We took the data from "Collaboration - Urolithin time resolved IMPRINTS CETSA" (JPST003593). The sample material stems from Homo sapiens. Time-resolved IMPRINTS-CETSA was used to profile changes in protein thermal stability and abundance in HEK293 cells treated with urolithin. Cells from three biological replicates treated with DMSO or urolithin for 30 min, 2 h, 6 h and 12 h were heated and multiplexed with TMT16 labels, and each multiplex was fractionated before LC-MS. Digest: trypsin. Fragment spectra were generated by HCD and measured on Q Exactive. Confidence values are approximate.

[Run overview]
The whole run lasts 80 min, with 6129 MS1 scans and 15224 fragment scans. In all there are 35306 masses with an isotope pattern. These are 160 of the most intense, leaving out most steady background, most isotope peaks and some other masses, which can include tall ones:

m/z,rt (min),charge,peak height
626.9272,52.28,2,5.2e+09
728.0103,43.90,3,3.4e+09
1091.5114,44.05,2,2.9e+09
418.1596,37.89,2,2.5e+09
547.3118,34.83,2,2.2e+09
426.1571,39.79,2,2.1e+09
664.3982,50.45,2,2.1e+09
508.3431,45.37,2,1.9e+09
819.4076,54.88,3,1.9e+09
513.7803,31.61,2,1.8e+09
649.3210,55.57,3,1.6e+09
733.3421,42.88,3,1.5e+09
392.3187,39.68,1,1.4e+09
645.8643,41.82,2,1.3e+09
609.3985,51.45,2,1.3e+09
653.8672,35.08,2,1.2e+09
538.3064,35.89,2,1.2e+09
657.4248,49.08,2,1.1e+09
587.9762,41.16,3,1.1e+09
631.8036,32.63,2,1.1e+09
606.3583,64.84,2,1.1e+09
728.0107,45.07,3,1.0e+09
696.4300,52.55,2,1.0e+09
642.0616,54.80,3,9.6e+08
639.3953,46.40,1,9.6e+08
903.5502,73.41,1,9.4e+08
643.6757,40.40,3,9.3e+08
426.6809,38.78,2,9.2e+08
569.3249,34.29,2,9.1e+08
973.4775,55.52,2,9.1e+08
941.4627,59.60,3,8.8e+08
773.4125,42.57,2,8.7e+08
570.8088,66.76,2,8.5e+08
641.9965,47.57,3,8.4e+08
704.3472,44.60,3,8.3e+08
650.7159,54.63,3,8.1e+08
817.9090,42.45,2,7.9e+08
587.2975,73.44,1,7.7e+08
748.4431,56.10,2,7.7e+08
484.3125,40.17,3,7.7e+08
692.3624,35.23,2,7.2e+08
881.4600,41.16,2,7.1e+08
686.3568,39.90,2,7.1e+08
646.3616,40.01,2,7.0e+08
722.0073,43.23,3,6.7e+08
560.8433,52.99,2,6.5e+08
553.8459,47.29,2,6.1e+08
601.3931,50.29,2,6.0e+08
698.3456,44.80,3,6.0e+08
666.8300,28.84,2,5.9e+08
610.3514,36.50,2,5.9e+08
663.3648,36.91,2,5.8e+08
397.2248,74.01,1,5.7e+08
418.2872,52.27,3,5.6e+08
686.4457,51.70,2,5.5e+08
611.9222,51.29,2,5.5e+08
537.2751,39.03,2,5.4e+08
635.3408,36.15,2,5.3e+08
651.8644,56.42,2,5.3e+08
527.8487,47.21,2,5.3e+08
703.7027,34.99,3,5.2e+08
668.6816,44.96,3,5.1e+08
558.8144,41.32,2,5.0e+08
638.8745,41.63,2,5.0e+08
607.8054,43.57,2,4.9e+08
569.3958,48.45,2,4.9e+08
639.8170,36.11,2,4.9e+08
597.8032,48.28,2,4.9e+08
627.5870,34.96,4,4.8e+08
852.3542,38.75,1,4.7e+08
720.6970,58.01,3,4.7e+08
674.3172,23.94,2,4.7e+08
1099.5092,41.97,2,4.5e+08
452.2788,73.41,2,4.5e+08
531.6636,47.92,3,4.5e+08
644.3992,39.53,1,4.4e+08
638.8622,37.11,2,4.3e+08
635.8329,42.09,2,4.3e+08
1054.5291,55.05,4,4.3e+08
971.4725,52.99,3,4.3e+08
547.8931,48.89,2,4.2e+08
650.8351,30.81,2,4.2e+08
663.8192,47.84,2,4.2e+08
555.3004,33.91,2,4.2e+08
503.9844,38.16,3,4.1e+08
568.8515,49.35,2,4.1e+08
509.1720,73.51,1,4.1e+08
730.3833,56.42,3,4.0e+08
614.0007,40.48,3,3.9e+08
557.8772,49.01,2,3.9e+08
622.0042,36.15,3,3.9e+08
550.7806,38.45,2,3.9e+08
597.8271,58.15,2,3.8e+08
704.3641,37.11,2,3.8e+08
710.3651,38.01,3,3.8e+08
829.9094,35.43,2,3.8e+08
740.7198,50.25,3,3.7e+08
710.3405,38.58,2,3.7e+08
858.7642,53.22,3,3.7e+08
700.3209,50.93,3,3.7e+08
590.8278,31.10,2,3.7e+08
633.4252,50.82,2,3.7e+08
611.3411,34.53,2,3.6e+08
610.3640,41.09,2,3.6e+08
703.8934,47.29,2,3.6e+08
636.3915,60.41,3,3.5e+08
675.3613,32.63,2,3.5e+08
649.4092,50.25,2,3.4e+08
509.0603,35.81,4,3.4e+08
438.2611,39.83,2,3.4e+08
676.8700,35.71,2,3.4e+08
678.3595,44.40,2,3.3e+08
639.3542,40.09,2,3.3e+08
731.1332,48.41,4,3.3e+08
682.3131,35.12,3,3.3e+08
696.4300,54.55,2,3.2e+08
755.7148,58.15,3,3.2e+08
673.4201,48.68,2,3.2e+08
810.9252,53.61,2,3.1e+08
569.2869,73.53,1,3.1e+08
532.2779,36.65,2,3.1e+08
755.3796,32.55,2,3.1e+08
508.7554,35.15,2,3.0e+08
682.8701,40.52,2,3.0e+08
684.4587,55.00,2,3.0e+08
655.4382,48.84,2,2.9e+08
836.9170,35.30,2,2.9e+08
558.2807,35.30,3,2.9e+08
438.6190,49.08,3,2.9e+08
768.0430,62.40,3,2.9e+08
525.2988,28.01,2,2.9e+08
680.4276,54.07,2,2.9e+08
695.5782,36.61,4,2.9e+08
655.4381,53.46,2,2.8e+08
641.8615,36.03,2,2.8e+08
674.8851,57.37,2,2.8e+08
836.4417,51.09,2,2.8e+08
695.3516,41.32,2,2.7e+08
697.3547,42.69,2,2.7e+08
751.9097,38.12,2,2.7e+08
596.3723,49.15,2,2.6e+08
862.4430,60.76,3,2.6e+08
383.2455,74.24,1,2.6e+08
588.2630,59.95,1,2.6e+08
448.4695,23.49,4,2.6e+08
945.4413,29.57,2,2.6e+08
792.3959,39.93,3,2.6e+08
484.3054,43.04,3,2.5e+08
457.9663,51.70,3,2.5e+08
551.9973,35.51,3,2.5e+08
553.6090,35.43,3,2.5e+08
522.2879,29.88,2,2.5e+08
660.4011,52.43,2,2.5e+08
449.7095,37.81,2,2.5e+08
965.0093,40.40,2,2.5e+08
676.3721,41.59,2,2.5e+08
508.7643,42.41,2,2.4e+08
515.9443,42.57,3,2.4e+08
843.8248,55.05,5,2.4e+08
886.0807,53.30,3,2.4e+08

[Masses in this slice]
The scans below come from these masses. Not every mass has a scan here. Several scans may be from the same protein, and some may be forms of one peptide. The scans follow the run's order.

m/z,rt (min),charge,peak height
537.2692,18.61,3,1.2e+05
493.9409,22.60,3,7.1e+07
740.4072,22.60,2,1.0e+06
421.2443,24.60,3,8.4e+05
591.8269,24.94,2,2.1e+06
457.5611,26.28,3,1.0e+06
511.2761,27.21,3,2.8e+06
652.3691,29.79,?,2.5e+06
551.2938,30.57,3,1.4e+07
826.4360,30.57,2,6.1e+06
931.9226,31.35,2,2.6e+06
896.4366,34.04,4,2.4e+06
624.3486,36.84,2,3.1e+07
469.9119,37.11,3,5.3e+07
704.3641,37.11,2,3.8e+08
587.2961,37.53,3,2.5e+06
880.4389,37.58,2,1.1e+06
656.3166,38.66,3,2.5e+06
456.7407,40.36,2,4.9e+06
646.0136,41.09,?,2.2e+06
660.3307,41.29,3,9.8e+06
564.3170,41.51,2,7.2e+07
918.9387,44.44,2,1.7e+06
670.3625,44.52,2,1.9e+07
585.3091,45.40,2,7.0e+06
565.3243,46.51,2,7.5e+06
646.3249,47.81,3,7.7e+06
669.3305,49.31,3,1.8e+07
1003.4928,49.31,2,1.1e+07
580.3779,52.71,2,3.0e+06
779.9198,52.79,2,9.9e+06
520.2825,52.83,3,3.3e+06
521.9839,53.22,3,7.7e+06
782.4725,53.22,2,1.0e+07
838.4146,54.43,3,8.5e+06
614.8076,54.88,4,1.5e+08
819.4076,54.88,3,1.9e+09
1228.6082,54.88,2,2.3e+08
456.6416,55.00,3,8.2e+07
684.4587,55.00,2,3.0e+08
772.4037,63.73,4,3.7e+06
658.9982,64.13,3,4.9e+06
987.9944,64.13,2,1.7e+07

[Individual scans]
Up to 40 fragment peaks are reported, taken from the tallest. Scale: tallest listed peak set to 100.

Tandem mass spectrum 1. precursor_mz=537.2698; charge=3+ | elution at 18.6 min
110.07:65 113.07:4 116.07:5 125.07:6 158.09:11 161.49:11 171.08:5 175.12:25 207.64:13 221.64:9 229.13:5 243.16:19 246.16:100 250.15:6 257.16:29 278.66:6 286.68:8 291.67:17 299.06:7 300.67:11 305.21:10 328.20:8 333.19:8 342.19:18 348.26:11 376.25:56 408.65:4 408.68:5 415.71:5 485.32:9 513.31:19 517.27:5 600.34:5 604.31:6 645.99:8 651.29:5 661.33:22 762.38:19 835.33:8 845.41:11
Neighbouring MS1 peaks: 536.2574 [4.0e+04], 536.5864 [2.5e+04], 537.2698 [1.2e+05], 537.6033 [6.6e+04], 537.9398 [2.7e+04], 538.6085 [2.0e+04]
Suggested sequence: (+304.21)-AHSTM(+15.99)TGSGVDAR [almost certain, 99%]
From: Autophagy-related protein 9A (ATG9A, Q7Z3C6)
Peaks accounted for: 110.07 (imm. H) | 158.09 (y1-NH3) | 175.12 (y1) | 229.13 (y2-NH3) | 246.16 (y2) | 257.16 (b2++) | 291.67 (b3-H2O++) | 300.67 (b3++) | 305.21 (tag ion) | 342.19 (b4-H2O++) | 348.26 (a1) | 376.25 (b1) | 415.71 (b5-H2O++) | 485.32 (a2) | 513.31 (b2) | 517.27 (y5) | 600.34 (b3) | 604.31 (y6) | 661.33 (y7) | 762.38 (y8) | 845.41 (y9-CH4SO)

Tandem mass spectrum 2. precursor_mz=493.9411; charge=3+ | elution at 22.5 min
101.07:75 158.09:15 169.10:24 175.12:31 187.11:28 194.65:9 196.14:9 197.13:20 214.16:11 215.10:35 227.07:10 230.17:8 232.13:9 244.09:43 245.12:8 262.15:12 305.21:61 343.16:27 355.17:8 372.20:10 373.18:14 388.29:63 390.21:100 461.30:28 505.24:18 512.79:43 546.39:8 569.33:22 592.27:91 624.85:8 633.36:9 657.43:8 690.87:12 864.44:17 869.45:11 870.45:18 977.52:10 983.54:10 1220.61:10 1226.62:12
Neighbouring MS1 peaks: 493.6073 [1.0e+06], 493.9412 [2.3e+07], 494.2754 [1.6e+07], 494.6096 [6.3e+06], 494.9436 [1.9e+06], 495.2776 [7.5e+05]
Suggested sequence: VDQLK(+304.21)SDQSR [almost certain, 99%]
From: Keratin, type II cytoskeletal 1 (KRT1, P04264) (or a close relative), a common contaminant
Peaks accounted for: 101.07 (imm. Q) | 158.09 (y1-NH3) | 175.12 (y1) | 187.11 (a2) | 215.10 (b2) | 244.09 (int. DQ) | 245.12 (y2-NH3) | 262.15 (y2) | 305.21 (tag ion) | 343.16 (b3) | 372.20 (y3-H2O) | 373.18 (y3-NH3) | 390.21 (y3) | 505.24 (y4) | 512.79 (y6++) | 546.39 (int. LK(+304.21)) | 569.33 (y7++) | 592.27 (y5) | 624.85 (y8-NH3++) | 633.36 (y8++) | 690.87 (y9++)

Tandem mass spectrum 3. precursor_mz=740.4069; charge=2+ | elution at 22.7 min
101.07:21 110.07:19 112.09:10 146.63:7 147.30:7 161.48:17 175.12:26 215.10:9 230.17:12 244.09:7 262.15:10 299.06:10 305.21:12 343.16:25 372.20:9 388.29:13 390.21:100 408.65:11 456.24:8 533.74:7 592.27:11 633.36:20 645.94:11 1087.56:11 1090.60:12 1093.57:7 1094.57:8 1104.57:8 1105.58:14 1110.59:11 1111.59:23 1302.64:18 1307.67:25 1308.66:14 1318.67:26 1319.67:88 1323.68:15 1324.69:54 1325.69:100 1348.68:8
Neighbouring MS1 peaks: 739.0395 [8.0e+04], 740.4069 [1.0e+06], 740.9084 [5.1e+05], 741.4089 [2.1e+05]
The same neutral mass as scan 2, at another charge and at about the same time. The peaks in common include that scan's b2, b3, y1, y2, y3, y5 and y8++.
Suggested sequence: VDQLK(+304.21)SDQSR [almost certain, 99%]
From: Keratin, type II cytoskeletal 1 (KRT1, P04264) (or a close relative), a common contaminant
Peaks accounted for: 101.07 (imm. Q) | 112.09 (imm. R-NH3) | 175.12 (y1) | 215.10 (b2) | 262.15 (y2) | 305.21 (tag ion) | 343.16 (b3) | 372.20 (y3-H2O) | 390.21 (y3) | 456.24 (b4) | 592.27 (y5) | 633.36 (y8++) | 1090.60 (b7)

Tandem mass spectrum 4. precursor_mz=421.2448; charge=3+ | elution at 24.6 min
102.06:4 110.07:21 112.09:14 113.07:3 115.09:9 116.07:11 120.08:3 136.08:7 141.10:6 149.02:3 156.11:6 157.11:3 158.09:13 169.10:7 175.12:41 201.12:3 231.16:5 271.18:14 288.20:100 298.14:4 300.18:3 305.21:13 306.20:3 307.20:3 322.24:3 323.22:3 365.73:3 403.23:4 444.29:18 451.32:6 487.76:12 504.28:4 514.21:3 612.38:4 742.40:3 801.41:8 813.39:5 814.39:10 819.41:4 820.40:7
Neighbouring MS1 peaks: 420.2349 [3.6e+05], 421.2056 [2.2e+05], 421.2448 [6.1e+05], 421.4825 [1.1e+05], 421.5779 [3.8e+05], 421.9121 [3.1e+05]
Suggested sequence: (+304.21)-RPAETN(+0.98)LR [almost certain, 99%]
From: Glutamine synthetase (GLUL, P15104)
Peaks accounted for: 102.06 (imm. E) | 112.09 (imm. R-NH3) | 141.10 (int. PA-CO) | 157.11 (y1-H2O) | 158.09 (y1-NH3) | 169.10 (int. PA) | 175.12 (y1) | 231.16 (b1++) | 271.18 (y2-NH3) | 288.20 (y2) | 298.14 (int. PAE) | 305.21 (tag ion) | 306.20 (b3-H2O++) | 403.23 (y3) | 487.76 (b6++) | 504.28 (y4) | 514.21 (int. PAETN(+0.98)) | 612.38 (b3-NH3) | 801.41 (y7)

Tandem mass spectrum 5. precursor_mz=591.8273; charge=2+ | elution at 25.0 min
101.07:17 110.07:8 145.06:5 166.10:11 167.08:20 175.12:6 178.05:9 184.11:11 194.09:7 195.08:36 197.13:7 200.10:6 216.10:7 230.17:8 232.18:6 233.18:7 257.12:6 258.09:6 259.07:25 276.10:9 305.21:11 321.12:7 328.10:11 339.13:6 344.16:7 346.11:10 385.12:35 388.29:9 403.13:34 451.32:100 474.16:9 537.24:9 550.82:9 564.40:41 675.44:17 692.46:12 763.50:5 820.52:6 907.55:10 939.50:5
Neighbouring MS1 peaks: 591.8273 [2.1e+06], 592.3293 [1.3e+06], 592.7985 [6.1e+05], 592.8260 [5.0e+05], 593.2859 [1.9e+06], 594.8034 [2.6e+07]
Suggested sequence: QM(+15.99)SGAQIK(+304.21) [almost certain, 99%]
From: Poly(rC)-binding protein 1 (PCBP1, Q15365) (or a close relative)
Peaks accounted for: 101.07 (a1) | 145.06 (int. SG) | 200.10 (int. AQ) | 216.10 (int. SGA) | 257.12 (int. GAQ) | 258.09 (b2-H2O) | 259.07 (b2-NH3) | 276.10 (b2) | 305.21 (tag ion) | 344.16 (int. SGAQ) | 346.11 (b3-NH3) | 403.13 (b4-NH3) | 451.32 (y1) | 474.16 (b5-NH3) | 564.40 (y2) | 675.44 (y3-NH3) | 692.46 (y3) | 763.50 (y4) | 820.52 (y5) | 907.55 (y6)

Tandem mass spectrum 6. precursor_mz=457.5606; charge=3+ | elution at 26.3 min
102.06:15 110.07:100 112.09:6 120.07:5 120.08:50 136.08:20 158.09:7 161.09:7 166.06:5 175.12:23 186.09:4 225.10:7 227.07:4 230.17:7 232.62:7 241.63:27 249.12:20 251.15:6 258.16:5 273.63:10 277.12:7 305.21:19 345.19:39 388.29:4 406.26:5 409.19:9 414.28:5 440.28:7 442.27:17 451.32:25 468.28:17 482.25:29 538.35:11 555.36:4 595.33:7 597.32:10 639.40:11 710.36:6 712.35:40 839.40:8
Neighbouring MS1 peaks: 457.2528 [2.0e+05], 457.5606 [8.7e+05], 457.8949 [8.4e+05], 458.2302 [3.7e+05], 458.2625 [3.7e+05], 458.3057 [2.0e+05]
Suggested sequence: (+304.21)-YEDIHSM(+15.99)R [almost certain, 99%]
From: TBC1 domain family member 8B (TBC1D8B, Q0IIM8)
Peaks accounted for: 102.06 (imm. E) | 110.07 (imm. H) | 112.09 (imm. R-NH3) | 136.08 (imm. Y) | 158.09 (y1-NH3) | 175.12 (y1) | 241.63 (y4-CH4SO++) | 258.16 (y2-CH4SO) | 273.63 (y4++) | 305.21 (tag ion) | 345.19 (y3-CH4SO) | 409.19 (y3) | 440.28 (a1) | 468.28 (b1) | 482.25 (y4-CH4SO) | 595.33 (y5-CH4SO) | 597.32 (b2) | 710.36 (y6-CH4SO) | 712.35 (b3) | 839.40 (y7-CH4SO)

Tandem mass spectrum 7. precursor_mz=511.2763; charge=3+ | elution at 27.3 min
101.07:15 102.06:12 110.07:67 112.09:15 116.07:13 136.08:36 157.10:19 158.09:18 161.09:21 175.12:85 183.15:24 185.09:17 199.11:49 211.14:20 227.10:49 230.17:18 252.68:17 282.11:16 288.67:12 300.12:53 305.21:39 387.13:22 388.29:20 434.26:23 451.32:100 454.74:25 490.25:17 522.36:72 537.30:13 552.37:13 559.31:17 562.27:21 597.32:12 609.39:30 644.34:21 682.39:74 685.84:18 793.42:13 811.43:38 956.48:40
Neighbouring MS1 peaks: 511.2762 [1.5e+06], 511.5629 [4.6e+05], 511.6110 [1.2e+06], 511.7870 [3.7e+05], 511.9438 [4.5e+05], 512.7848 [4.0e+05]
Suggested sequence: (+304.21)-RDPGSAPSLGDR [highly likely, 90%]
From: DNA polymerase delta catalytic subunit (POLD1, P28340)
Peaks accounted for: 112.09 (imm. R-NH3) | 158.09 (y1-NH3) | 175.12 (y1) | 288.67 (b2++) | 305.21 (tag ion) | 559.31 (b2-NH3) | 644.34 (y6) | 956.48 (y10)

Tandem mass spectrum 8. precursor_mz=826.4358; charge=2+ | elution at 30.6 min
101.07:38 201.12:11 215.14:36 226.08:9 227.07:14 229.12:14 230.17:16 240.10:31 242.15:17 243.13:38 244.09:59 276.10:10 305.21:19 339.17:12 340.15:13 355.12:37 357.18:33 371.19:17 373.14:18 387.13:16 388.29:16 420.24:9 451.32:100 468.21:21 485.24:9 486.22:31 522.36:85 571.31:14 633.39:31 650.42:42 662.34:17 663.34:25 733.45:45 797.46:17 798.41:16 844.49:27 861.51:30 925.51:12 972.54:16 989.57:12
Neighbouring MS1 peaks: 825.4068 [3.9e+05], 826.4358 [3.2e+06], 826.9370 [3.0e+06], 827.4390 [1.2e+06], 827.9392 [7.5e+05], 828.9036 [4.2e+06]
Suggested sequence: LEQDLQQM(+15.99)QAK(+304.21) [almost certain, 99%]
From: Nucleoprotein TPR (TPR, P12270)
Peaks accounted for: 101.07 (imm. Q) | 201.12 (int. DL-CO) | 215.14 (a2) | 229.12 (int. DL) | 242.15 (int. LQ) | 243.13 (b2) | 244.09 (int. QD) | 276.10 (int. QM(+15.99)) | 305.21 (tag ion) | 355.12 (int. EQD-H2O) | 357.18 (int. QDL) | 371.19 (b3) | 373.14 (int. EQD) | 451.32 (y1) | 468.21 (b4-H2O) | 485.24 (int. QDLQ) | 486.22 (b4) | 522.36 (y2) | 633.39 (y3-NH3) | 650.42 (y3) | 733.45 (y4-CH4SO) | 797.46 (y4) | 861.51 (y5-CH4SO) | 925.51 (y5) | 989.57 (y6-CH4SO)

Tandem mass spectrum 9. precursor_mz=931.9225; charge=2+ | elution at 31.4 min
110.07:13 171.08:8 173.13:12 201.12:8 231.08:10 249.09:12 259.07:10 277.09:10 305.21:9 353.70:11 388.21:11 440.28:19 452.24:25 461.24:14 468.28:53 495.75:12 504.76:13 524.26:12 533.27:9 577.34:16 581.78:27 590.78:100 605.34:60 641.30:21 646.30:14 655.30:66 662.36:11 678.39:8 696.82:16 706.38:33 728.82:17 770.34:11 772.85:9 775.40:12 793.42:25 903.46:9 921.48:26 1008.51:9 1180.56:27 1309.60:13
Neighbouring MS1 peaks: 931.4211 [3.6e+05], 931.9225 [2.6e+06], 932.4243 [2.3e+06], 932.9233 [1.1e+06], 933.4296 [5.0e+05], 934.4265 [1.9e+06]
Suggested sequence: (+304.21)-YHTSQSGDEM(+15.99)TSLS [almost certain, 99%]
From: Heat shock protein HSP 90-beta (HSP90AB1, P08238)
Peaks accounted for: 110.07 (imm. H) | 201.12 (y2-H2O) | 231.08 (int. M(+15.99)T-H2O) | 249.09 (int. M(+15.99)T) | 259.07 (int. EM(+15.99)-H2O) | 277.09 (int. EM(+15.99)) | 305.21 (tag ion) | 440.28 (a1) | 468.28 (b1) | 524.26 (b7-H2O++) | 533.27 (b7++) | 577.34 (a2) | 581.78 (b8-H2O++) | 590.78 (b8++) | 605.34 (b2) | 646.30 (b9-H2O++) | 655.30 (b9++) | 678.39 (a3) | 706.38 (b3) | 728.82 (b10++) | 770.34 (b11-H2O++) | 775.40 (b4-H2O) | 793.42 (b4) | 903.46 (b5-H2O) | 921.48 (b5) | 1008.51 (b6) | 1180.56 (b8) | 1309.60 (b9)

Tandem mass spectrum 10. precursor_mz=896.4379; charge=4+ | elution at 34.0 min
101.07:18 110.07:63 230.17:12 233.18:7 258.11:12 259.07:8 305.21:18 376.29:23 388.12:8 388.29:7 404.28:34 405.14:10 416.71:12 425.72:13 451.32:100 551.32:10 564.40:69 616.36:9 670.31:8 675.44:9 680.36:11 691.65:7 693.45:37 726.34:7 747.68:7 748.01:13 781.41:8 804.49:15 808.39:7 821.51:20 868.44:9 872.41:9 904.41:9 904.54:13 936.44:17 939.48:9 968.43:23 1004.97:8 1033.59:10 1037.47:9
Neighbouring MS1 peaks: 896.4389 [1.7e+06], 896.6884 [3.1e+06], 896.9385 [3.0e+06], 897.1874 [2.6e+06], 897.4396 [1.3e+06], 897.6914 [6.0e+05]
Suggested sequence: (+304.21)-VM(+15.99)ETSAQSSGDHQEQHVSVQEM(+15.99)QELK(+304.21) [almost certain, 98%]
From: Nucleoprotein TPR (TPR, P12270)
Peaks accounted for: 101.07 (imm. Q) | 110.07 (imm. H) | 258.11 (int. QE) | 305.21 (tag ion) | 376.29 (a1) | 404.28 (b1) | 405.14 (int. QEM(+15.99)) | 451.32 (y1) | 551.32 (b2) | 564.40 (y2) | 616.36 (b3-CH4SO) | 675.44 (y3-H2O) | 680.36 (b3) | 691.65 (b16+++) | 693.45 (y3) | 781.41 (b4) | 821.51 (y4) | 868.44 (b5) | 872.41 (b21+++) | 904.41 (b14++) | 904.54 (y5-CH4SO) | 939.48 (b6) | 968.43 (b15++) | 1033.59 (y6-CH4SO)

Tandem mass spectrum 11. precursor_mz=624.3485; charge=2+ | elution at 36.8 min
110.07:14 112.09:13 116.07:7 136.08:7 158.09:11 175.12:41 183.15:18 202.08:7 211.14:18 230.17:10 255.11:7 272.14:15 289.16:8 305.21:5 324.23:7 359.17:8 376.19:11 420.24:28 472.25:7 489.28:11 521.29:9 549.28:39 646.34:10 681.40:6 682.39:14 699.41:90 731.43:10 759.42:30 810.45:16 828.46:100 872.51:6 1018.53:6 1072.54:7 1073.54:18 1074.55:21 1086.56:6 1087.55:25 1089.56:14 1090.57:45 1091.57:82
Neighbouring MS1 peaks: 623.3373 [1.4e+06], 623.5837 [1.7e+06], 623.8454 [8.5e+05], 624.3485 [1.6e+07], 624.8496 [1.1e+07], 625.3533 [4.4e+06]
Suggested sequence: (+304.21)-DEPILSNR [almost certain, 99%]
From: Phosphatidylethanolamine-binding protein 1 (PEBP1, P30086)
Peaks accounted for: 112.09 (imm. R-NH3) | 158.09 (y1-NH3) | 175.12 (y1) | 183.15 (int. PI-CO) | 202.08 (int. SN) | 211.14 (int. PI) | 272.14 (y2-NH3) | 289.16 (y2) | 305.21 (tag ion) | 324.23 (int. PIL) | 359.17 (y3-NH3) | 376.19 (y3) | 420.24 (b1) | 472.25 (y4-NH3) | 489.28 (y4) | 521.29 (a2) | 549.28 (b2) | 646.34 (b3) | 681.40 (y6-H2O) | 682.39 (y6-NH3) | 699.41 (y6) | 731.43 (a4) | 759.42 (b4) | 810.45 (y7-H2O) | 828.46 (y7) | 872.51 (b5)

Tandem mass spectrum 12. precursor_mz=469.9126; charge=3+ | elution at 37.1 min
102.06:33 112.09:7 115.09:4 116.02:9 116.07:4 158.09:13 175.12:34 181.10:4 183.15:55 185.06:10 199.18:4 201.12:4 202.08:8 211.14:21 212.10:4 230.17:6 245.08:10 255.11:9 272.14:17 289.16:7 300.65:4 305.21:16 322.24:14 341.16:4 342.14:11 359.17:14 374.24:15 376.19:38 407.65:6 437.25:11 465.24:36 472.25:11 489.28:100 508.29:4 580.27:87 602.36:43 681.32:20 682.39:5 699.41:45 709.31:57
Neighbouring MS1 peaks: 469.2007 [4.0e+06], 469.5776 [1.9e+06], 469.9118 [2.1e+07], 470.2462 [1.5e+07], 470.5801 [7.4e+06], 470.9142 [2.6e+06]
Compared with scan 11, the neutral mass is about 160.03 Da heavier. The peaks in common include that scan's y1, y2, y3, y4 and y6. Shifted by that mass: that scan's b1 to 580.27 (b2 here), b2 to 709.31 (b3 here).
Suggested sequence: (+304.21)-C(+57.02)DEPILSNR [almost certain, 99%]
From: Phosphatidylethanolamine-binding protein 1 (PEBP1, P30086)
Peaks accounted for: 102.06 (imm. E) | 112.09 (imm. R-NH3) | 158.09 (y1-NH3) | 175.12 (y1) | 183.15 (int. PI-CO) | 201.12 (int. LS) | 202.08 (int. SN) | 211.14 (int. PI) | 245.08 (int. DE) | 272.14 (y2-NH3) | 289.16 (y2) | 305.21 (tag ion) | 359.17 (y3-NH3) | 376.19 (y3) | 437.25 (a1) | 465.24 (b1) | 472.25 (y8++) | 489.28 (y4) | 580.27 (b2) | 602.36 (y5) | 681.32 (a3) | 682.39 (y6-NH3) | 699.41 (y6) | 709.31 (b3)

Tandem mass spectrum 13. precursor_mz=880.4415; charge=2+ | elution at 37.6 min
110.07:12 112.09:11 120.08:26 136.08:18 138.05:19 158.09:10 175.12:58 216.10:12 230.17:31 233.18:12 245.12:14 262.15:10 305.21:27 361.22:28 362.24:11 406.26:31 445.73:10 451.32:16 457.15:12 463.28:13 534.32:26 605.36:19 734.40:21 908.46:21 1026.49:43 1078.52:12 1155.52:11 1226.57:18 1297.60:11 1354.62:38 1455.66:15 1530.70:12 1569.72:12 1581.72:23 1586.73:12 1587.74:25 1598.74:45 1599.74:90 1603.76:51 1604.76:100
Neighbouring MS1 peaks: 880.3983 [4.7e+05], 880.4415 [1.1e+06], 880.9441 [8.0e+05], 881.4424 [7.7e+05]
Suggested sequence: (+304.21)-TGAAESSFSQEVSR [almost certain, 99%]
From: Nucleoprotein TPR (TPR, P12270)
Peaks accounted for: 112.09 (imm. R-NH3) | 120.08 (imm. F) | 158.09 (y1-NH3) | 175.12 (y1) | 216.10 (int. SQ) | 245.12 (y2-NH3) | 262.15 (y2) | 305.21 (tag ion) | 361.22 (y3) | 406.26 (b1) | 463.28 (b2) | 534.32 (b3) | 605.36 (b4) | 734.40 (b5) | 908.46 (b7) | 1026.49 (y9) | 1155.52 (y10) | 1226.57 (y11) | 1297.60 (y12) | 1354.62 (y13)

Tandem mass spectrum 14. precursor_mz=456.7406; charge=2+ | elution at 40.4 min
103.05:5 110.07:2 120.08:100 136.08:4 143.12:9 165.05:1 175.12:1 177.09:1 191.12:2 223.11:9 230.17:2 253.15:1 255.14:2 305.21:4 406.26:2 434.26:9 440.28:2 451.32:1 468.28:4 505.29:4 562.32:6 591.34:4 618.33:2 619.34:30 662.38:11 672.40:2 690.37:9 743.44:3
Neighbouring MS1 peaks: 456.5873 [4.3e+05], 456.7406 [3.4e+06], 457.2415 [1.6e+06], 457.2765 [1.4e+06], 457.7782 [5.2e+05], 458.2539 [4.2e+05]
Suggested sequence: (+304.21)-EAGGAFG [highly likely, 95%]
From: ATPase inhibitor, mitochondrial (ATP5IF1, Q9UII2)
Peaks accounted for: 120.08 (imm. F) | 223.11 (y2) | 305.21 (tag ion) | 406.26 (a1) | 434.26 (b1) | 505.29 (b2) | 562.32 (b3) | 591.34 (a4) | 619.34 (b4) | 662.38 (a5) | 690.37 (b5)

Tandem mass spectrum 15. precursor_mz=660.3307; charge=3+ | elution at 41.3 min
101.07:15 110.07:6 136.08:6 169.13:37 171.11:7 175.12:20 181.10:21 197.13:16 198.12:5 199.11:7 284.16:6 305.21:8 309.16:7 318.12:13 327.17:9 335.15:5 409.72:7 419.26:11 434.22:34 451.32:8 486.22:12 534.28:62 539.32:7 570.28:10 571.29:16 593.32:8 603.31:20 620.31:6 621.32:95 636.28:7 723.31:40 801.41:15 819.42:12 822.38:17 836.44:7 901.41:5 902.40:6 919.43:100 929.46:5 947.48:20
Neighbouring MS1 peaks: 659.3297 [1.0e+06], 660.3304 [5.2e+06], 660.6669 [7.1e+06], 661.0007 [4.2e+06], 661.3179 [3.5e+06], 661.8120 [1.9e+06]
Suggested sequence: (+304.21)-NDSPTQIPVSSDVC(+57.02)R [almost certain, 99%]
From: TBC1 domain family member 15 (TBC1D15, Q8TC07)
Peaks accounted for: 101.07 (imm. Q) | 169.13 (int. PV-CO) | 171.11 (int. PT-CO) | 175.12 (y1) | 181.10 (int. PT-H2O) | 197.13 (int. PV) | 199.11 (int. PT) | 284.16 (int. PVS) | 305.21 (tag ion) | 309.16 (int. PTQ-H2O) | 318.12 (y2-NH3) | 327.17 (int. PTQ) | 335.15 (y2) | 419.26 (b1) | 434.22 (y3) | 486.22 (int. PVSSD) | 534.28 (b2) | 593.32 (a3) | 603.31 (b3-H2O) | 621.32 (b3) | 636.28 (y5) | 723.31 (y6) | 801.41 (b5-H2O) | 819.42 (b5) | 822.38 (y7) | 901.41 (y8-H2O) | 902.40 (y8-NH3) | 919.43 (y8) | 929.46 (b6-H2O) | 947.48 (b6)

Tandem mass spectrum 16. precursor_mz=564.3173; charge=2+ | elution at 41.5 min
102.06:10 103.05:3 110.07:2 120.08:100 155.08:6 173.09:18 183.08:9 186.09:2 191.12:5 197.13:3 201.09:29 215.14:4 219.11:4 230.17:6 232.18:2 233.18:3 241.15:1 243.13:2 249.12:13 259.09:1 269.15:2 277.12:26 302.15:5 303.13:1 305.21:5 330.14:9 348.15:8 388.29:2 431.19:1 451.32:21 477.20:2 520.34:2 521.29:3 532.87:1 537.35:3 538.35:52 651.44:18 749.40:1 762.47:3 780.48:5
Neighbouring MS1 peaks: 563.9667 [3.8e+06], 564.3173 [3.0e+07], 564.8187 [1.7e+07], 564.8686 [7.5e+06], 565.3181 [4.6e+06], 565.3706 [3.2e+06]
Suggested sequence: EAFEISK(+304.21) [almost certain, 99%]
From: 14-3-3 protein beta/alpha (YWHAB, P31946) (or a close relative)
Peaks accounted for: 102.06 (a1) | 120.08 (imm. F) | 173.09 (a2) | 183.08 (b2-H2O) | 191.12 (int. AF-CO) | 201.09 (b2) | 215.14 (int. EI-CO) | 219.11 (int. AF) | 243.13 (int. EI) | 249.12 (int. FE-CO) | 277.12 (int. FE) | 305.21 (tag ion) | 330.14 (b3-H2O) | 348.15 (b3) | 451.32 (y1) | 477.20 (b4) | 520.34 (y2-H2O) | 538.35 (y2) | 651.44 (y3) | 762.47 (y4-H2O) | 780.48 (y4)

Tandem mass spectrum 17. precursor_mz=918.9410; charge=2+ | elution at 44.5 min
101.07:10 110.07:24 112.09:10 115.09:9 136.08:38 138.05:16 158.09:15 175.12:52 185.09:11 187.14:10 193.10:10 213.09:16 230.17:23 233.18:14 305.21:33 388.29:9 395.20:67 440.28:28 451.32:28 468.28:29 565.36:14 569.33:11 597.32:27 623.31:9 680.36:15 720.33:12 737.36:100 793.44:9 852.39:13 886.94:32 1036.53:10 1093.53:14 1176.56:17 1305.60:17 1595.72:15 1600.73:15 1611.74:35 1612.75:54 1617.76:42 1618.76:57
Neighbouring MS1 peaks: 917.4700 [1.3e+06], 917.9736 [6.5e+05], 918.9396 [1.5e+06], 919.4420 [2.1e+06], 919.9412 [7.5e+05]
Suggested sequence: (+304.21)-YEM(+15.99)LQDNVEGYR [almost certain, 99%]
From: Nucleoprotein TPR (TPR, P12270)
Peaks accounted for: 101.07 (imm. Q) | 112.09 (imm. R-NH3) | 136.08 (imm. Y) | 158.09 (y1-NH3) | 175.12 (y1) | 305.21 (tag ion) | 395.20 (y3) | 440.28 (a1) | 468.28 (b1) | 569.33 (a2) | 597.32 (b2) | 623.31 (y5) | 680.36 (b3-CH4SO) | 720.33 (y6-NH3) | 737.36 (y6) | 793.44 (b4-CH4SO) | 886.94 (prec-CH4SO++) | 1036.53 (b6-CH4SO) | 1093.53 (y9) | 1176.56 (y10-CH4SO) | 1305.60 (y11-CH4SO)

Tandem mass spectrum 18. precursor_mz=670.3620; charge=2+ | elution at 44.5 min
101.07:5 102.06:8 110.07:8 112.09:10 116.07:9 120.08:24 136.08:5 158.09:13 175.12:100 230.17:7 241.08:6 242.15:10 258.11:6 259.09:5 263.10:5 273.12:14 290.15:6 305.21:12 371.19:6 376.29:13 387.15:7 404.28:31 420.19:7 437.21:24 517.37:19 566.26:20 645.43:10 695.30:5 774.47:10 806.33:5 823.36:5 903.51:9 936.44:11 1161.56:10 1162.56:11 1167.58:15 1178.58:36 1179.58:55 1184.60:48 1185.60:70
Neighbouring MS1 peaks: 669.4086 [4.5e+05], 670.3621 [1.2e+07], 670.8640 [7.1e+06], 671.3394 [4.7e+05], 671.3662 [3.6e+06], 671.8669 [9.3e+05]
Suggested sequence: (+304.21)-VIQEEFDR [highly likely, 95%]; (+304.21)-VLQEEFDR [less likely, 5%]
Mass alone cannot separate the I and L versions.
From: Dipeptidyl peptidase 9 (DPP9, Q86TI2) (or a close relative)
Fragments explained for the first candidate: 101.07 (imm. Q) | 102.06 (imm. E) | 112.09 (imm. R-NH3) | 120.08 (imm. F) | 158.09 (y1-NH3) | 175.12 (y1) | 241.08 (int. EE-H2O) | 242.15 (int. IQ) | 258.11 (int. QE) | 259.09 (int. EE) | 263.10 (int. FD) | 273.12 (y2-NH3) | 290.15 (y2) | 305.21 (tag ion) | 371.19 (int. IQE) | 376.29 (a1) | 387.15 (int. QEE) | 404.28 (b1) | 420.19 (y3-NH3) | 437.21 (y3) | 517.37 (b2) | 566.26 (y4) | 645.43 (b3) | 695.30 (y5) | 774.47 (b4) | 806.33 (y6-NH3) | 823.36 (y6) | 903.51 (b5) | 936.44 (y7)

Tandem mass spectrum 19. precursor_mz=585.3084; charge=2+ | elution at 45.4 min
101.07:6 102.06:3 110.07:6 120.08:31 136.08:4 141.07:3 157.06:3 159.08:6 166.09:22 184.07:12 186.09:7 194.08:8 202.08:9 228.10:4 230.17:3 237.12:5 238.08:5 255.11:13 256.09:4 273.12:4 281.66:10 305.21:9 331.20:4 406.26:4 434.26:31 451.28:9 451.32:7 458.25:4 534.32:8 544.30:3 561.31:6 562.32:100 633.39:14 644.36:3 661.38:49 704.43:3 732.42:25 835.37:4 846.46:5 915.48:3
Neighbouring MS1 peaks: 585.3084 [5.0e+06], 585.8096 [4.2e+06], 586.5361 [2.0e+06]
Suggested sequence: (+304.21)-EQVANSAF [almost certain, 99%]
From: Heat shock protein HSP 90-beta (HSP90AB1, P08238) (or a close relative)
Peaks accounted for: 101.07 (imm. Q) | 102.06 (imm. E) | 120.08 (imm. F) | 141.07 (int. SA-H2O) | 159.08 (int. SA) | 166.09 (y1) | 184.07 (int. NS-H2O) | 186.09 (int. AN) | 202.08 (int. NS) | 237.12 (y2) | 255.11 (int. ANS-H2O) | 273.12 (int. ANS) | 305.21 (tag ion) | 406.26 (a1) | 434.26 (b1) | 534.32 (a2) | 544.30 (b2-H2O) | 562.32 (b2) | 633.39 (a3) | 644.36 (b3-NH3) | 661.38 (b3) | 704.43 (a4) | 732.42 (b4) | 846.46 (b5) | 915.48 (b6-H2O)

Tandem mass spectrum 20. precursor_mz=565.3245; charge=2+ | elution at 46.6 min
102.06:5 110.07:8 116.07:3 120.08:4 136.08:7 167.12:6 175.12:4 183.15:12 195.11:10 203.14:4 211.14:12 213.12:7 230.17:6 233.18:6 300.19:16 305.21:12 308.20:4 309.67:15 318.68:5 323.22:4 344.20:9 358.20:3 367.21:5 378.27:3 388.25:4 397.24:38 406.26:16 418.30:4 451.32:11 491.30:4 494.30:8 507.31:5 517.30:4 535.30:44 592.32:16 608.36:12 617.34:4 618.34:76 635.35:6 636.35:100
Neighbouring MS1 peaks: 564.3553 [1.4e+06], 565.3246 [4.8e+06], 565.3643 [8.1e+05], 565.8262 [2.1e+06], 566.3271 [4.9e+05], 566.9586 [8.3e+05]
Suggested sequence: (+304.21)-TETPPPLA [almost certain, 99%]
From: Protein LSM12 (LSM12, Q3MHD2)
Peaks accounted for: 102.06 (imm. E) | 167.12 (int. PP-CO) | 183.15 (int. PL-CO) | 195.11 (int. PP) | 203.14 (y2) | 211.14 (int. PL) | 300.19 (y3) | 305.21 (tag ion) | 308.20 (int. PPL) | 378.27 (a1) | 397.24 (y4) | 406.26 (b1) | 494.30 (y5) | 507.31 (a2) | 517.30 (b2-H2O) | 535.30 (b2) | 608.36 (a3) | 618.34 (b3-H2O) | 636.35 (b3)

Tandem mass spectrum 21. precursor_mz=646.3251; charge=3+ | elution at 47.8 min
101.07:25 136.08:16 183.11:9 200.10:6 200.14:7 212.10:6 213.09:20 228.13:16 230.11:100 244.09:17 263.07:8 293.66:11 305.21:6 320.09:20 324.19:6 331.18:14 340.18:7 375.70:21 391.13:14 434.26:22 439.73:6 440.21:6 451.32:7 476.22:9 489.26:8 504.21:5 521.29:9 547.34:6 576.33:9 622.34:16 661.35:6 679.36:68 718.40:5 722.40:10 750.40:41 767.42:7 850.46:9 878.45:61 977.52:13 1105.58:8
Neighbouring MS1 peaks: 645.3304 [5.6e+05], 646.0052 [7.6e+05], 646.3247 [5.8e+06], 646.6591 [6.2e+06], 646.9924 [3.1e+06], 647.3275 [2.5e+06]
Suggested sequence: (+304.21)-ESTGAQVQVAGDM(+15.99)LPN [almost certain, 99%]
From: Poly(rC)-binding protein 1 (PCBP1, Q15365) (or a close relative)
Peaks accounted for: 101.07 (imm. Q) | 200.10 (int. AQ) | 200.14 (int. QV-CO) | 212.10 (y2-H2O) | 213.09 (y2-NH3) | 228.13 (int. QV) | 230.11 (y2) | 244.09 (int. AGD) | 263.07 (int. DM(+15.99)) | 305.21 (tag ion) | 320.09 (int. GDM(+15.99)) | 391.13 (int. AGDM(+15.99)) | 434.26 (b1) | 521.29 (b2) | 622.34 (b3) | 661.35 (b4-H2O) | 679.36 (b4) | 722.40 (a5) | 750.40 (b5) | 850.46 (a6) | 878.45 (b6) | 977.52 (b7) | 1105.58 (b8)

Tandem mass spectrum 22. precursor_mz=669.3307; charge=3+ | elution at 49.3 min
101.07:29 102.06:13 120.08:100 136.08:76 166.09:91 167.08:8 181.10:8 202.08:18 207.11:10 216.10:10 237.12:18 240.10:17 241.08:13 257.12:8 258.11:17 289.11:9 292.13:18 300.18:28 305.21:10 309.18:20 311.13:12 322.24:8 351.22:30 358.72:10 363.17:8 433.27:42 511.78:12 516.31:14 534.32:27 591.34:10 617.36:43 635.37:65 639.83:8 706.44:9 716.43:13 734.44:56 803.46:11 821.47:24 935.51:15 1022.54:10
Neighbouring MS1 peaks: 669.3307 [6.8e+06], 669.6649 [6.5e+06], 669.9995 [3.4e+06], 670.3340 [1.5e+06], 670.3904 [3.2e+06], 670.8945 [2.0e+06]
Suggested sequence: (+304.21)-QTTVSNSQQAYQEAF [almost certain, 99%]
From: 14-3-3 protein beta/alpha (YWHAB, P31946)
Peaks accounted for: 101.07 (imm. Q) | 102.06 (imm. E) | 120.08 (imm. F) | 136.08 (imm. Y) | 166.09 (y1) | 202.08 (int. SN) | 216.10 (int. SQ) | 237.12 (y2) | 240.10 (int. QE-H2O) | 257.12 (int. QQ) | 258.11 (int. QE) | 289.11 (int. SNS) | 292.13 (int. YQ) | 305.21 (tag ion) | 363.17 (int. QAY) | 433.27 (b1) | 516.31 (b2-H2O) | 534.32 (b2) | 617.36 (b3-H2O) | 635.37 (b3) | 706.44 (a4) | 716.43 (b4-H2O) | 734.44 (b4) | 803.46 (b5-H2O) | 821.47 (b5) | 935.51 (b6) | 1022.54 (b7)

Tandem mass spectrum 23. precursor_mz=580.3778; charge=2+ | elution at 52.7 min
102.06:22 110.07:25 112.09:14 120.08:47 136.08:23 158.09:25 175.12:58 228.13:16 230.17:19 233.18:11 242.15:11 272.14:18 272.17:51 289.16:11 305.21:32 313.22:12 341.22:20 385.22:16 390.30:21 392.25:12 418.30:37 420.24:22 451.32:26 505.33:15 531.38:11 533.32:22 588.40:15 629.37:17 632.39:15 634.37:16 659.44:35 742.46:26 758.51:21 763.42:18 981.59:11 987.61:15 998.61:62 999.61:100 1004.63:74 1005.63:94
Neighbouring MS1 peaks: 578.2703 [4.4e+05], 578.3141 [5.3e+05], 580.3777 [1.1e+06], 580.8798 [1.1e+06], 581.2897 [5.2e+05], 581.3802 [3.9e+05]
Suggested sequence: (+304.21)-IIGAVIGGR [almost certain, 99%]
From: Exportin-7 (XPO7, Q9UIA9)
Peaks accounted for: 112.09 (imm. R-NH3) | 158.09 (y1-NH3) | 175.12 (y1) | 228.13 (int. GAV) | 242.15 (int. IGA) | 272.14 (y3-NH3) | 289.16 (y3) | 305.21 (tag ion) | 341.22 (int. IGAV) | 385.22 (y4-NH3) | 390.30 (a1) | 418.30 (b1) | 531.38 (b2) | 588.40 (b3) | 629.37 (y7) | 659.44 (b4) | 742.46 (y8) | 758.51 (b5)

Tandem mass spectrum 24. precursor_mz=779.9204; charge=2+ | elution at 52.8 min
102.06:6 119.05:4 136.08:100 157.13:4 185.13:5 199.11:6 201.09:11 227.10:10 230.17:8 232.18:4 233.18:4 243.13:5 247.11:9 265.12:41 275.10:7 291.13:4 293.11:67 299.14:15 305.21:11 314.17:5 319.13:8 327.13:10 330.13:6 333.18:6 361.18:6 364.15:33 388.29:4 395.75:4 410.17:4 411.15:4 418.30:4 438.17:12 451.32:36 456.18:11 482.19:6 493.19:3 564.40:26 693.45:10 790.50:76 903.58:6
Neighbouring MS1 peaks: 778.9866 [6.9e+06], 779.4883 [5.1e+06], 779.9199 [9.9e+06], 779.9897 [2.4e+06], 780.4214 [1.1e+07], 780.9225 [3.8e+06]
Suggested sequence: EYYEALPELK(+304.21) [almost certain, 99%]
From: Glycogen phosphorylase, liver form (PYGL, P06737)
Peaks accounted for: 102.06 (a1) | 136.08 (imm. Y) | 157.13 (int. AL-CO) | 185.13 (int. AL) | 199.11 (int. PE-CO) | 201.09 (int. EA) | 227.10 (int. PE) | 243.13 (int. EL) | 265.12 (a2) | 275.10 (b2-H2O) | 293.11 (b2) | 299.14 (int. YY-CO) | 305.21 (tag ion) | 314.17 (int. EAL) | 327.13 (int. YY) | 364.15 (int. YEA) | 438.17 (b3-H2O) | 451.32 (y1) | 456.18 (b3) | 564.40 (y2) | 693.45 (y3) | 790.50 (y4) | 903.58 (y5)

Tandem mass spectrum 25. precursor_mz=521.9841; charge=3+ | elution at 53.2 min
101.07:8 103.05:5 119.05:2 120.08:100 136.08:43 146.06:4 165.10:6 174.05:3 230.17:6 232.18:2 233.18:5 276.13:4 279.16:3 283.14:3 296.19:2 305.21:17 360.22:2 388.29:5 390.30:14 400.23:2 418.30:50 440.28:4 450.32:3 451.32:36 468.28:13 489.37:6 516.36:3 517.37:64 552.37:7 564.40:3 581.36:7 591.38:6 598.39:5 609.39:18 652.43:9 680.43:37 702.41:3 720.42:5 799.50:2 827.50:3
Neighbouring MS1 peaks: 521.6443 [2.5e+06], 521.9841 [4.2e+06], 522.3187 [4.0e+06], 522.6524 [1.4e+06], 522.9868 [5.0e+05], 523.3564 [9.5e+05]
Suggested sequence: (+304.21)-LVYFQGTK(+304.21) [almost certain, 99%]
From: Dipeptidyl peptidase 9 (DPP9, Q86TI2)
Peaks accounted for: 101.07 (imm. Q) | 120.08 (imm. F) | 136.08 (imm. Y) | 276.13 (int. FQ) | 296.19 (y3-H2O++) | 305.21 (tag ion) | 360.22 (y4-H2O++) | 390.30 (a1) | 418.30 (b1) | 451.32 (y1) | 489.37 (a2) | 517.37 (b2) | 552.37 (y2) | 591.38 (y3-H2O) | 609.39 (y3) | 652.43 (a3) | 680.43 (b3) | 720.42 (y4-NH3) | 799.50 (a4) | 827.50 (b4)

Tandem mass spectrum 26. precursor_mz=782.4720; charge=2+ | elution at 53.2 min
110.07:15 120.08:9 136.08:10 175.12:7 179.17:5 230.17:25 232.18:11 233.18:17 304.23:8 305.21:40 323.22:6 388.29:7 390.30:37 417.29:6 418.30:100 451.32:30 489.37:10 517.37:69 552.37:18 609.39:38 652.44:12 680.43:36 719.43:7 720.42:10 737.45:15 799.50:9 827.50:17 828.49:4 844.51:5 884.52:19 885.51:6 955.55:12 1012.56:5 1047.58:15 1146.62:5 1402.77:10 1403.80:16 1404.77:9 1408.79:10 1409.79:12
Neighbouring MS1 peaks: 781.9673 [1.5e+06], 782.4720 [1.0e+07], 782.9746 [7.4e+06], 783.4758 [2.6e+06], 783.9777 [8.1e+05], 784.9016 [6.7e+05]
The same neutral mass as scan 25, in a different charge state and at about the same time. Recurring here: that scan's b1, b2, b3, b4, y1, y2 and y3.
Suggested sequence: (+304.21)-LVYFQGTK(+304.21) [almost certain, 99%]
From: Dipeptidyl peptidase 9 (DPP9, Q86TI2)
Peaks accounted for: 120.08 (imm. F) | 136.08 (imm. Y) | 305.21 (tag ion) | 390.30 (a1) | 418.30 (b1) | 451.32 (y1) | 489.37 (a2) | 517.37 (b2) | 552.37 (y2) | 609.39 (y3) | 652.44 (a3) | 680.43 (b3) | 719.43 (y4-H2O) | 720.42 (y4-NH3) | 737.45 (y4) | 799.50 (a4) | 827.50 (b4) | 884.52 (y5) | 955.55 (b5) | 1047.58 (y6)

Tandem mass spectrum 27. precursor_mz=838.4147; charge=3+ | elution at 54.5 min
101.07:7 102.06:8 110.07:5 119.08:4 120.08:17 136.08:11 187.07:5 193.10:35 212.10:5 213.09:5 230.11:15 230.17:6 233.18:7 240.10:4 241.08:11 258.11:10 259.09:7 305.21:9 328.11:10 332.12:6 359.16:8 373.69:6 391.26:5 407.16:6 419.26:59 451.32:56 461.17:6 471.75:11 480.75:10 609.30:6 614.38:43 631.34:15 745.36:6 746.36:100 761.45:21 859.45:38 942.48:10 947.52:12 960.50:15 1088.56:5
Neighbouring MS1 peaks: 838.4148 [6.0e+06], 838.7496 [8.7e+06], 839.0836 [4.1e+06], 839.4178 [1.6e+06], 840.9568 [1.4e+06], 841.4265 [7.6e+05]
Suggested sequence: (+304.21)-NPDDITQEE(+57.02)YGEFYK(+304.21) [about even, 55%]; (+304.21)-NPDDITQEEYGE(+57.02)FYK(+304.21) [less likely, 10%]; (+304.21)-NPDDITQE(+57.02)EYGEFYK(+304.21) [less likely, 10%]
These differ only in where the modification sits.
From: Heat shock protein HSP 90-beta (HSP90AB1, P08238), if the peptide is right
Fragments explained for the first candidate: 101.07 (imm. Q) | 102.06 (imm. E) | 120.08 (imm. F) | 136.08 (imm. Y) | 187.07 (int. GE) | 212.10 (int. TQ-H2O) | 213.09 (int. PD) | 230.11 (int. TQ) | 240.10 (int. QE-H2O) | 258.11 (int. QE) | 305.21 (tag ion) | 328.11 (int. PDD) | 359.16 (int. TQE) | 391.26 (a1) | 407.16 (int. E(+57.02)YG) | 419.26 (b1) | 451.32 (y1) | 614.38 (y2) | 631.34 (b3) | 746.36 (b4) | 761.45 (y3) | 859.45 (b5) | 942.48 (b6-H2O) | 947.52 (y5) | 960.50 (b6) | 1088.56 (b7)

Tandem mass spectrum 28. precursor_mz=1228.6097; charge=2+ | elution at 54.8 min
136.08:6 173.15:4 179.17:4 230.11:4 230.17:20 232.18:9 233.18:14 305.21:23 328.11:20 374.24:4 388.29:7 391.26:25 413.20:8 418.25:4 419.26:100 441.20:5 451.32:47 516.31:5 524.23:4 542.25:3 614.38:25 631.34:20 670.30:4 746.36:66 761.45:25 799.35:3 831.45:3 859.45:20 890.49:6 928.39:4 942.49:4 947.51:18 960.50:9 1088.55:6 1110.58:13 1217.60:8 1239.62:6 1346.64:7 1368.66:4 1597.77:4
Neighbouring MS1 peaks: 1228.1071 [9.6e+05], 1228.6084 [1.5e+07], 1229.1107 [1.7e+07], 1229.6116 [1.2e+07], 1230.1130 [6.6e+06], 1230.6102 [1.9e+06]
Suggested sequence: (+304.21)-NPDDITQEEYGEFYK(+304.21) [almost certain, 99%]
From: Heat shock protein HSP 90-beta (HSP90AB1, P08238)
Peaks accounted for: 136.08 (imm. Y) | 230.11 (int. TQ) | 305.21 (tag ion) | 328.11 (int. PDD) | 391.26 (a1) | 419.26 (b1) | 441.20 (int. PDDI) | 451.32 (y1) | 516.31 (b2) | 542.25 (int. PDDIT) | 614.38 (y2) | 631.34 (b3) | 670.30 (int. PDDITQ) | 746.36 (b4) | 761.45 (y3) | 831.45 (a5) | 859.45 (b5) | 890.49 (y4) | 942.49 (b6-H2O) | 947.51 (y5) | 960.50 (b6) | 1088.55 (b7) | 1110.58 (y6) | 1217.60 (b8) | 1239.62 (y7) | 1346.64 (b9) | 1368.66 (y8) | 1597.77 (y10)

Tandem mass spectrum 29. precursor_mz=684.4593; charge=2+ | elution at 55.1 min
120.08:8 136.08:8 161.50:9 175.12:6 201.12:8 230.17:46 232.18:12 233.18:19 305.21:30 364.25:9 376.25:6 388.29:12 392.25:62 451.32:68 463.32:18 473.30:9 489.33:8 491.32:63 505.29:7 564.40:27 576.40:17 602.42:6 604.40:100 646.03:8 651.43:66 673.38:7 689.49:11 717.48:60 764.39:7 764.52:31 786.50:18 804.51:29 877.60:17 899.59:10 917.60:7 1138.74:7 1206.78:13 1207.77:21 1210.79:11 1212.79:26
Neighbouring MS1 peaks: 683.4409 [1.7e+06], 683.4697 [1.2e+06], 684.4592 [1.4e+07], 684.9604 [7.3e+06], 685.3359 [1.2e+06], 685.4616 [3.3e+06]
Suggested sequence: (+304.21)-SVIISIK(+304.21) [highly likely, 85%]; (+304.21)-SVLISLK(+304.21) [less likely, 10%]
Mass alone cannot separate the I and L versions.
From: TBC1 domain family member 8B (TBC1D8B, Q0IIM8) (or a close relative)
Fragments explained for the first candidate: 201.12 (int. IS) | 305.21 (tag ion) | 364.25 (a1) | 392.25 (b1) | 451.32 (y1) | 463.32 (a2) | 473.30 (b2-H2O) | 491.32 (b2) | 564.40 (y2) | 576.40 (a3) | 604.40 (b3) | 651.43 (y3) | 689.49 (a4) | 717.48 (b4) | 764.52 (y4) | 786.50 (b5-H2O) | 804.51 (b5) | 877.60 (y5) | 899.59 (b6-H2O) | 917.60 (b6)

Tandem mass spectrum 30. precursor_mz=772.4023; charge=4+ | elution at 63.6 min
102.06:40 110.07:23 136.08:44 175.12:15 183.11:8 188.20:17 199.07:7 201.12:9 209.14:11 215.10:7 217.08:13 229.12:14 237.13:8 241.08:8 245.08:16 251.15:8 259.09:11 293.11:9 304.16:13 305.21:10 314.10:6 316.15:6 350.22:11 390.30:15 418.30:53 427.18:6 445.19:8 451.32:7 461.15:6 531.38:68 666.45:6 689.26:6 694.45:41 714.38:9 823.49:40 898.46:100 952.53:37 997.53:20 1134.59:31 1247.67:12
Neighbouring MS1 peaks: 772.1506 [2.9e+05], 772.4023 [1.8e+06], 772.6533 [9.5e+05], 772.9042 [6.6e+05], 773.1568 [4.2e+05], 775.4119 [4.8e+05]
Suggested sequence: (+304.21)-ILYEEVDESEVEVIHVPSPALEER isolated at M+1 [almost certain, 99%]
From: Dipeptidyl peptidase 9 (DPP9, Q86TI2)
Peaks accounted for: 102.06 (imm. E) | 110.07 (imm. H) | 136.08 (imm. Y) | 175.12 (y1) | 199.07 (int. ES-H2O) | 201.12 (int. EV-CO) | 209.14 (int. HV-CO) | 215.10 (int. VD) | 217.08 (int. ES) | 229.12 (int. EV) | 237.13 (int. HV) | 241.08 (int. EE-H2O) | 245.08 (int. DE) | 251.15 (int. IH) | 259.09 (int. EE) | 293.11 (int. YE) | 304.16 (y2) | 305.21 (tag ion) | 316.15 (int. SEV) | 350.22 (int. VIH) | 390.30 (a1) | 418.30 (b1) | 445.19 (int. ESEV) | 461.15 (int. DESE) | 531.38 (b2) | 666.45 (a3) | 694.45 (b3) | 714.38 (y6) | 823.49 (b4) | 898.46 (y8) | 952.53 (b5) | 997.53 (y9) | 1134.59 (y10) | 1247.67 (y11)

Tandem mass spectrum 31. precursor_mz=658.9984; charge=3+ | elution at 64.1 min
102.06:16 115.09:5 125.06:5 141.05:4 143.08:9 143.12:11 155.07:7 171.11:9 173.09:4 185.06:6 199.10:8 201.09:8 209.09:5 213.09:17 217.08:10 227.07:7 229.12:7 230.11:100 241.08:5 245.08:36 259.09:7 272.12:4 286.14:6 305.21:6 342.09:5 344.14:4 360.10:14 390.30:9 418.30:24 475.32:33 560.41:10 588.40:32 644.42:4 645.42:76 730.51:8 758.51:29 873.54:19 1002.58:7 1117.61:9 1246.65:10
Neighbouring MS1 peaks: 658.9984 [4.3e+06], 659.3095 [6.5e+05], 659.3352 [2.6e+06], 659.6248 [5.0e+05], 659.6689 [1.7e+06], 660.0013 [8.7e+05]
Suggested sequence: (+304.21)-LGLGIDEDEVAAEEPN [almost certain, 99%]
From: Heat shock protein HSP 90-beta (HSP90AB1, P08238)
Peaks accounted for: 102.06 (imm. E) | 115.09 (int. AA-CO) | 143.08 (int. AA) | 143.12 (int. GL-CO) | 171.11 (int. GL) | 173.09 (int. AE-CO) | 201.09 (int. AE) | 213.09 (y2-NH3) | 217.08 (int. DE-CO) | 227.07 (int. DE-H2O) | 229.12 (int. ID) | 230.11 (y2) | 241.08 (int. EE-H2O) | 245.08 (int. DE) | 259.09 (int. EE) | 272.12 (int. AAE) | 286.14 (int. GID) | 305.21 (tag ion) | 342.09 (int. DED-H2O) | 344.14 (int. DEV) | 360.10 (int. DED) | 390.30 (a1) | 418.30 (b1) | 475.32 (b2) | 560.41 (a3) | 588.40 (b3) | 645.42 (b4) | 730.51 (a5) | 758.51 (b5) | 873.54 (b6) | 1002.58 (b7) | 1117.61 (b8) | 1246.65 (b9)

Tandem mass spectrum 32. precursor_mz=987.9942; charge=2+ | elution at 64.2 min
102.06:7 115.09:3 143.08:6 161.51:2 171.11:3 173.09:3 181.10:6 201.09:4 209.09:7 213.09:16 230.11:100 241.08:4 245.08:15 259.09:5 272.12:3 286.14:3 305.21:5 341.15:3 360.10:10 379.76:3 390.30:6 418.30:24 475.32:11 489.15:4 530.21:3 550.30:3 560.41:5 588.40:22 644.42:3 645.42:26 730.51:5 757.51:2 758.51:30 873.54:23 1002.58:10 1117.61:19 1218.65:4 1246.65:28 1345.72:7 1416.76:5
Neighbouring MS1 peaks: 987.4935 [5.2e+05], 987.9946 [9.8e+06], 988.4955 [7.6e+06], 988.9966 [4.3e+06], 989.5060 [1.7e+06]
Same neutral mass as scan 31, at another charge and at about the same time. Shared peaks include scan 31's b3, b4, b5, b6, b7, b8, b9 and y2.
Suggested sequence: (+304.21)-LGLGIDEDEVAAEEPN [almost certain, 99%]
From: Heat shock protein HSP 90-beta (HSP90AB1, P08238)
Peaks accounted for: 102.06 (imm. E) | 115.09 (int. AA-CO) | 143.08 (int. AA) | 171.11 (int. GL) | 173.09 (int. AE-CO) | 201.09 (int. AE) | 213.09 (y2-NH3) | 230.11 (y2) | 241.08 (int. EE-H2O) | 245.08 (int. DE) | 259.09 (int. EE) | 272.12 (int. AAE) | 286.14 (int. GID) | 305.21 (tag ion) | 341.15 (y3-H2O) | 360.10 (int. DED) | 390.30 (a1) | 418.30 (b1) | 475.32 (b2) | 489.15 (int. DEDE) | 560.41 (a3) | 588.40 (b3) | 645.42 (b4) | 730.51 (a5) | 758.51 (b5) | 873.54 (b6) | 1002.58 (b7) | 1117.61 (b8) | 1218.65 (a9) | 1246.65 (b9) | 1345.72 (b10) | 1416.76 (b11)

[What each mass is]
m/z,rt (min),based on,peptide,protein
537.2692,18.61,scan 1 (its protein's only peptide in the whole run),(+304.21)-AHSTM(+15.99)TGSGVDAR,ATG9A (rests on one peptide)
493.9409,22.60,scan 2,VDQLK(+304.21)SDQSR,"KRT1 (or a close relative), a contaminant"
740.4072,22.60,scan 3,VDQLK(+304.21)SDQSR,"KRT1 (or a close relative), a contaminant"
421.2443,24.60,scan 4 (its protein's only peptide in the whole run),(+304.21)-RPAETN(+0.98)LR,GLUL (rests on one peptide)
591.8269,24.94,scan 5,QM(+15.99)SGAQIK(+304.21),PCBP1 (or a close relative)
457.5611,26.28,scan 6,(+304.21)-YEDIHSM(+15.99)R,TBC1D8B
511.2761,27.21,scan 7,(+304.21)-RDPGSAPSLGDR,POLD1
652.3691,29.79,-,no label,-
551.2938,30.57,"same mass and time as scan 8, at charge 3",LEQDLQQM(+15.99)QAK(+304.21),TPR
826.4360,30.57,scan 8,LEQDLQQM(+15.99)QAK(+304.21),TPR
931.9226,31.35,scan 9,(+304.21)-YHTSQSGDEM(+15.99)TSLS,HSP90AB1
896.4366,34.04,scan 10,(+304.21)-VM(+15.99)ETSAQSSGDHQEQHVSVQEM(+15.99)QELK(+304.21),TPR
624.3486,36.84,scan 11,(+304.21)-DEPILSNR,PEBP1
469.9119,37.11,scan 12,(+304.21)-C(+57.02)DEPILSNR,PEBP1
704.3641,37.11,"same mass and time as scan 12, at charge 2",(+304.21)-C(+57.02)DEPILSNR,PEBP1
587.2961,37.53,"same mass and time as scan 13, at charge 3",(+304.21)-TGAAESSFSQEVSR,TPR
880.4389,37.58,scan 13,(+304.21)-TGAAESSFSQEVSR,TPR
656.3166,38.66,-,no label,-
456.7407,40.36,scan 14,(+304.21)-EAGGAFG,ATP5IF1
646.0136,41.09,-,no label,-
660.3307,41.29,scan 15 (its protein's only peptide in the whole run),(+304.21)-NDSPTQIPVSSDVC(+57.02)R,TBC1D15 (rests on one peptide)
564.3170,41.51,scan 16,EAFEISK(+304.21),YWHAB (or a close relative)
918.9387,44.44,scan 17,(+304.21)-YEM(+15.99)LQDNVEGYR,TPR
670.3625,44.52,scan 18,(+304.21)-VIQEEFDR,DPP9 (or a close relative)
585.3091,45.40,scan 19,(+304.21)-EQVANSAF,HSP90AB1 (or a close relative)
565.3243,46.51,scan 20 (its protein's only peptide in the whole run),(+304.21)-TETPPPLA,LSM12 (rests on one peptide)
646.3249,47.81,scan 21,(+304.21)-ESTGAQVQVAGDM(+15.99)LPN,PCBP1 (or a close relative)
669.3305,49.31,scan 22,(+304.21)-QTTVSNSQQAYQEAF,YWHAB
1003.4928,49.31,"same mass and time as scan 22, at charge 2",(+304.21)-QTTVSNSQQAYQEAF,YWHAB
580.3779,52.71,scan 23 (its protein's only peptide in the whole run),(+304.21)-IIGAVIGGR,XPO7 (rests on one peptide)
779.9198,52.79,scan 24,EYYEALPELK(+304.21),PYGL
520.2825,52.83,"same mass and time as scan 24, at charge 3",EYYEALPELK(+304.21),PYGL
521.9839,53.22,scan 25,(+304.21)-LVYFQGTK(+304.21),DPP9
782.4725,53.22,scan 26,(+304.21)-LVYFQGTK(+304.21),DPP9
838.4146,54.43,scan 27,(+304.21)-NPDDITQEE(+57.02)YGEFYK(+304.21) (uncertain),"HSP90AB1, if the peptide is right"
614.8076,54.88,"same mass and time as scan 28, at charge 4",(+304.21)-NPDDITQEEYGEFYK(+304.21),HSP90AB1
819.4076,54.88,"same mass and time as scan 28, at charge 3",(+304.21)-NPDDITQEEYGEFYK(+304.21),HSP90AB1
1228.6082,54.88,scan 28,(+304.21)-NPDDITQEEYGEFYK(+304.21),HSP90AB1
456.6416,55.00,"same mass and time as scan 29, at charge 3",(+304.21)-SVIISIK(+304.21),TBC1D8B (or a close relative)
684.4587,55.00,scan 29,(+304.21)-SVIISIK(+304.21),TBC1D8B (or a close relative)
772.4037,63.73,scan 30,(+304.21)-ILYEEVDESEVEVIHVPSPALEER isolated at M+1,DPP9
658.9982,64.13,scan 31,(+304.21)-LGLGIDEDEVAAEEPN,HSP90AB1
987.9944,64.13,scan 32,(+304.21)-LGLGIDEDEVAAEEPN,HSP90AB1

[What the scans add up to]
- Scans 5 and 21: 2 peptides of Poly(rC)-binding protein 1 (PCBP1, Q15365). These scans cover residues 125-140 and 307-314 of its 356 residues. Each could also come from a close relative.
- Scans 6 and 29: 2 peptides of TBC1 domain family member 8B (TBC1D8B, Q0IIM8). These scans cover residues 358-364 and 758-765 of its 1120 residues. 1 of the peptides could also come from a close relative.
- Scans 8, 10, 13 and 17: 4 peptides of Nucleoprotein TPR (TPR, P12270). These scans cover residues 725-736, 1286-1296, 1455-1480 and 2042-2055 of its 2363 residues.
- Scans 9, 19, 28, 31 and 32: 4 peptides of Heat shock protein HSP 90-beta (HSP90AB1, P08238). These scans cover residues 292-306, 457-470, 492-499 and 686-701 of its 724 residues. 1 of the peptides could also come from a close relative. Scan 27 may belong here too.
- Scans 11 and 12: 2 peptides of Phosphatidylethanolamine-binding protein 1 (PEBP1, P30086). These scans cover residues 133-141 of its 187 residues.
- Scans 16 and 22: 2 peptides of 14-3-3 protein beta/alpha (YWHAB, P31946). These scans cover residues 141-159 of its 246 residues. 1 of the peptides could also come from a close relative.
- Scans 18, 25, 26 and 30: 3 peptides of Dipeptidyl peptidase 9 (DPP9, Q86TI2). These scans cover residues 245-252, 275-298 and 512-519 of its 863 residues. 1 of the peptides could also come from a close relative.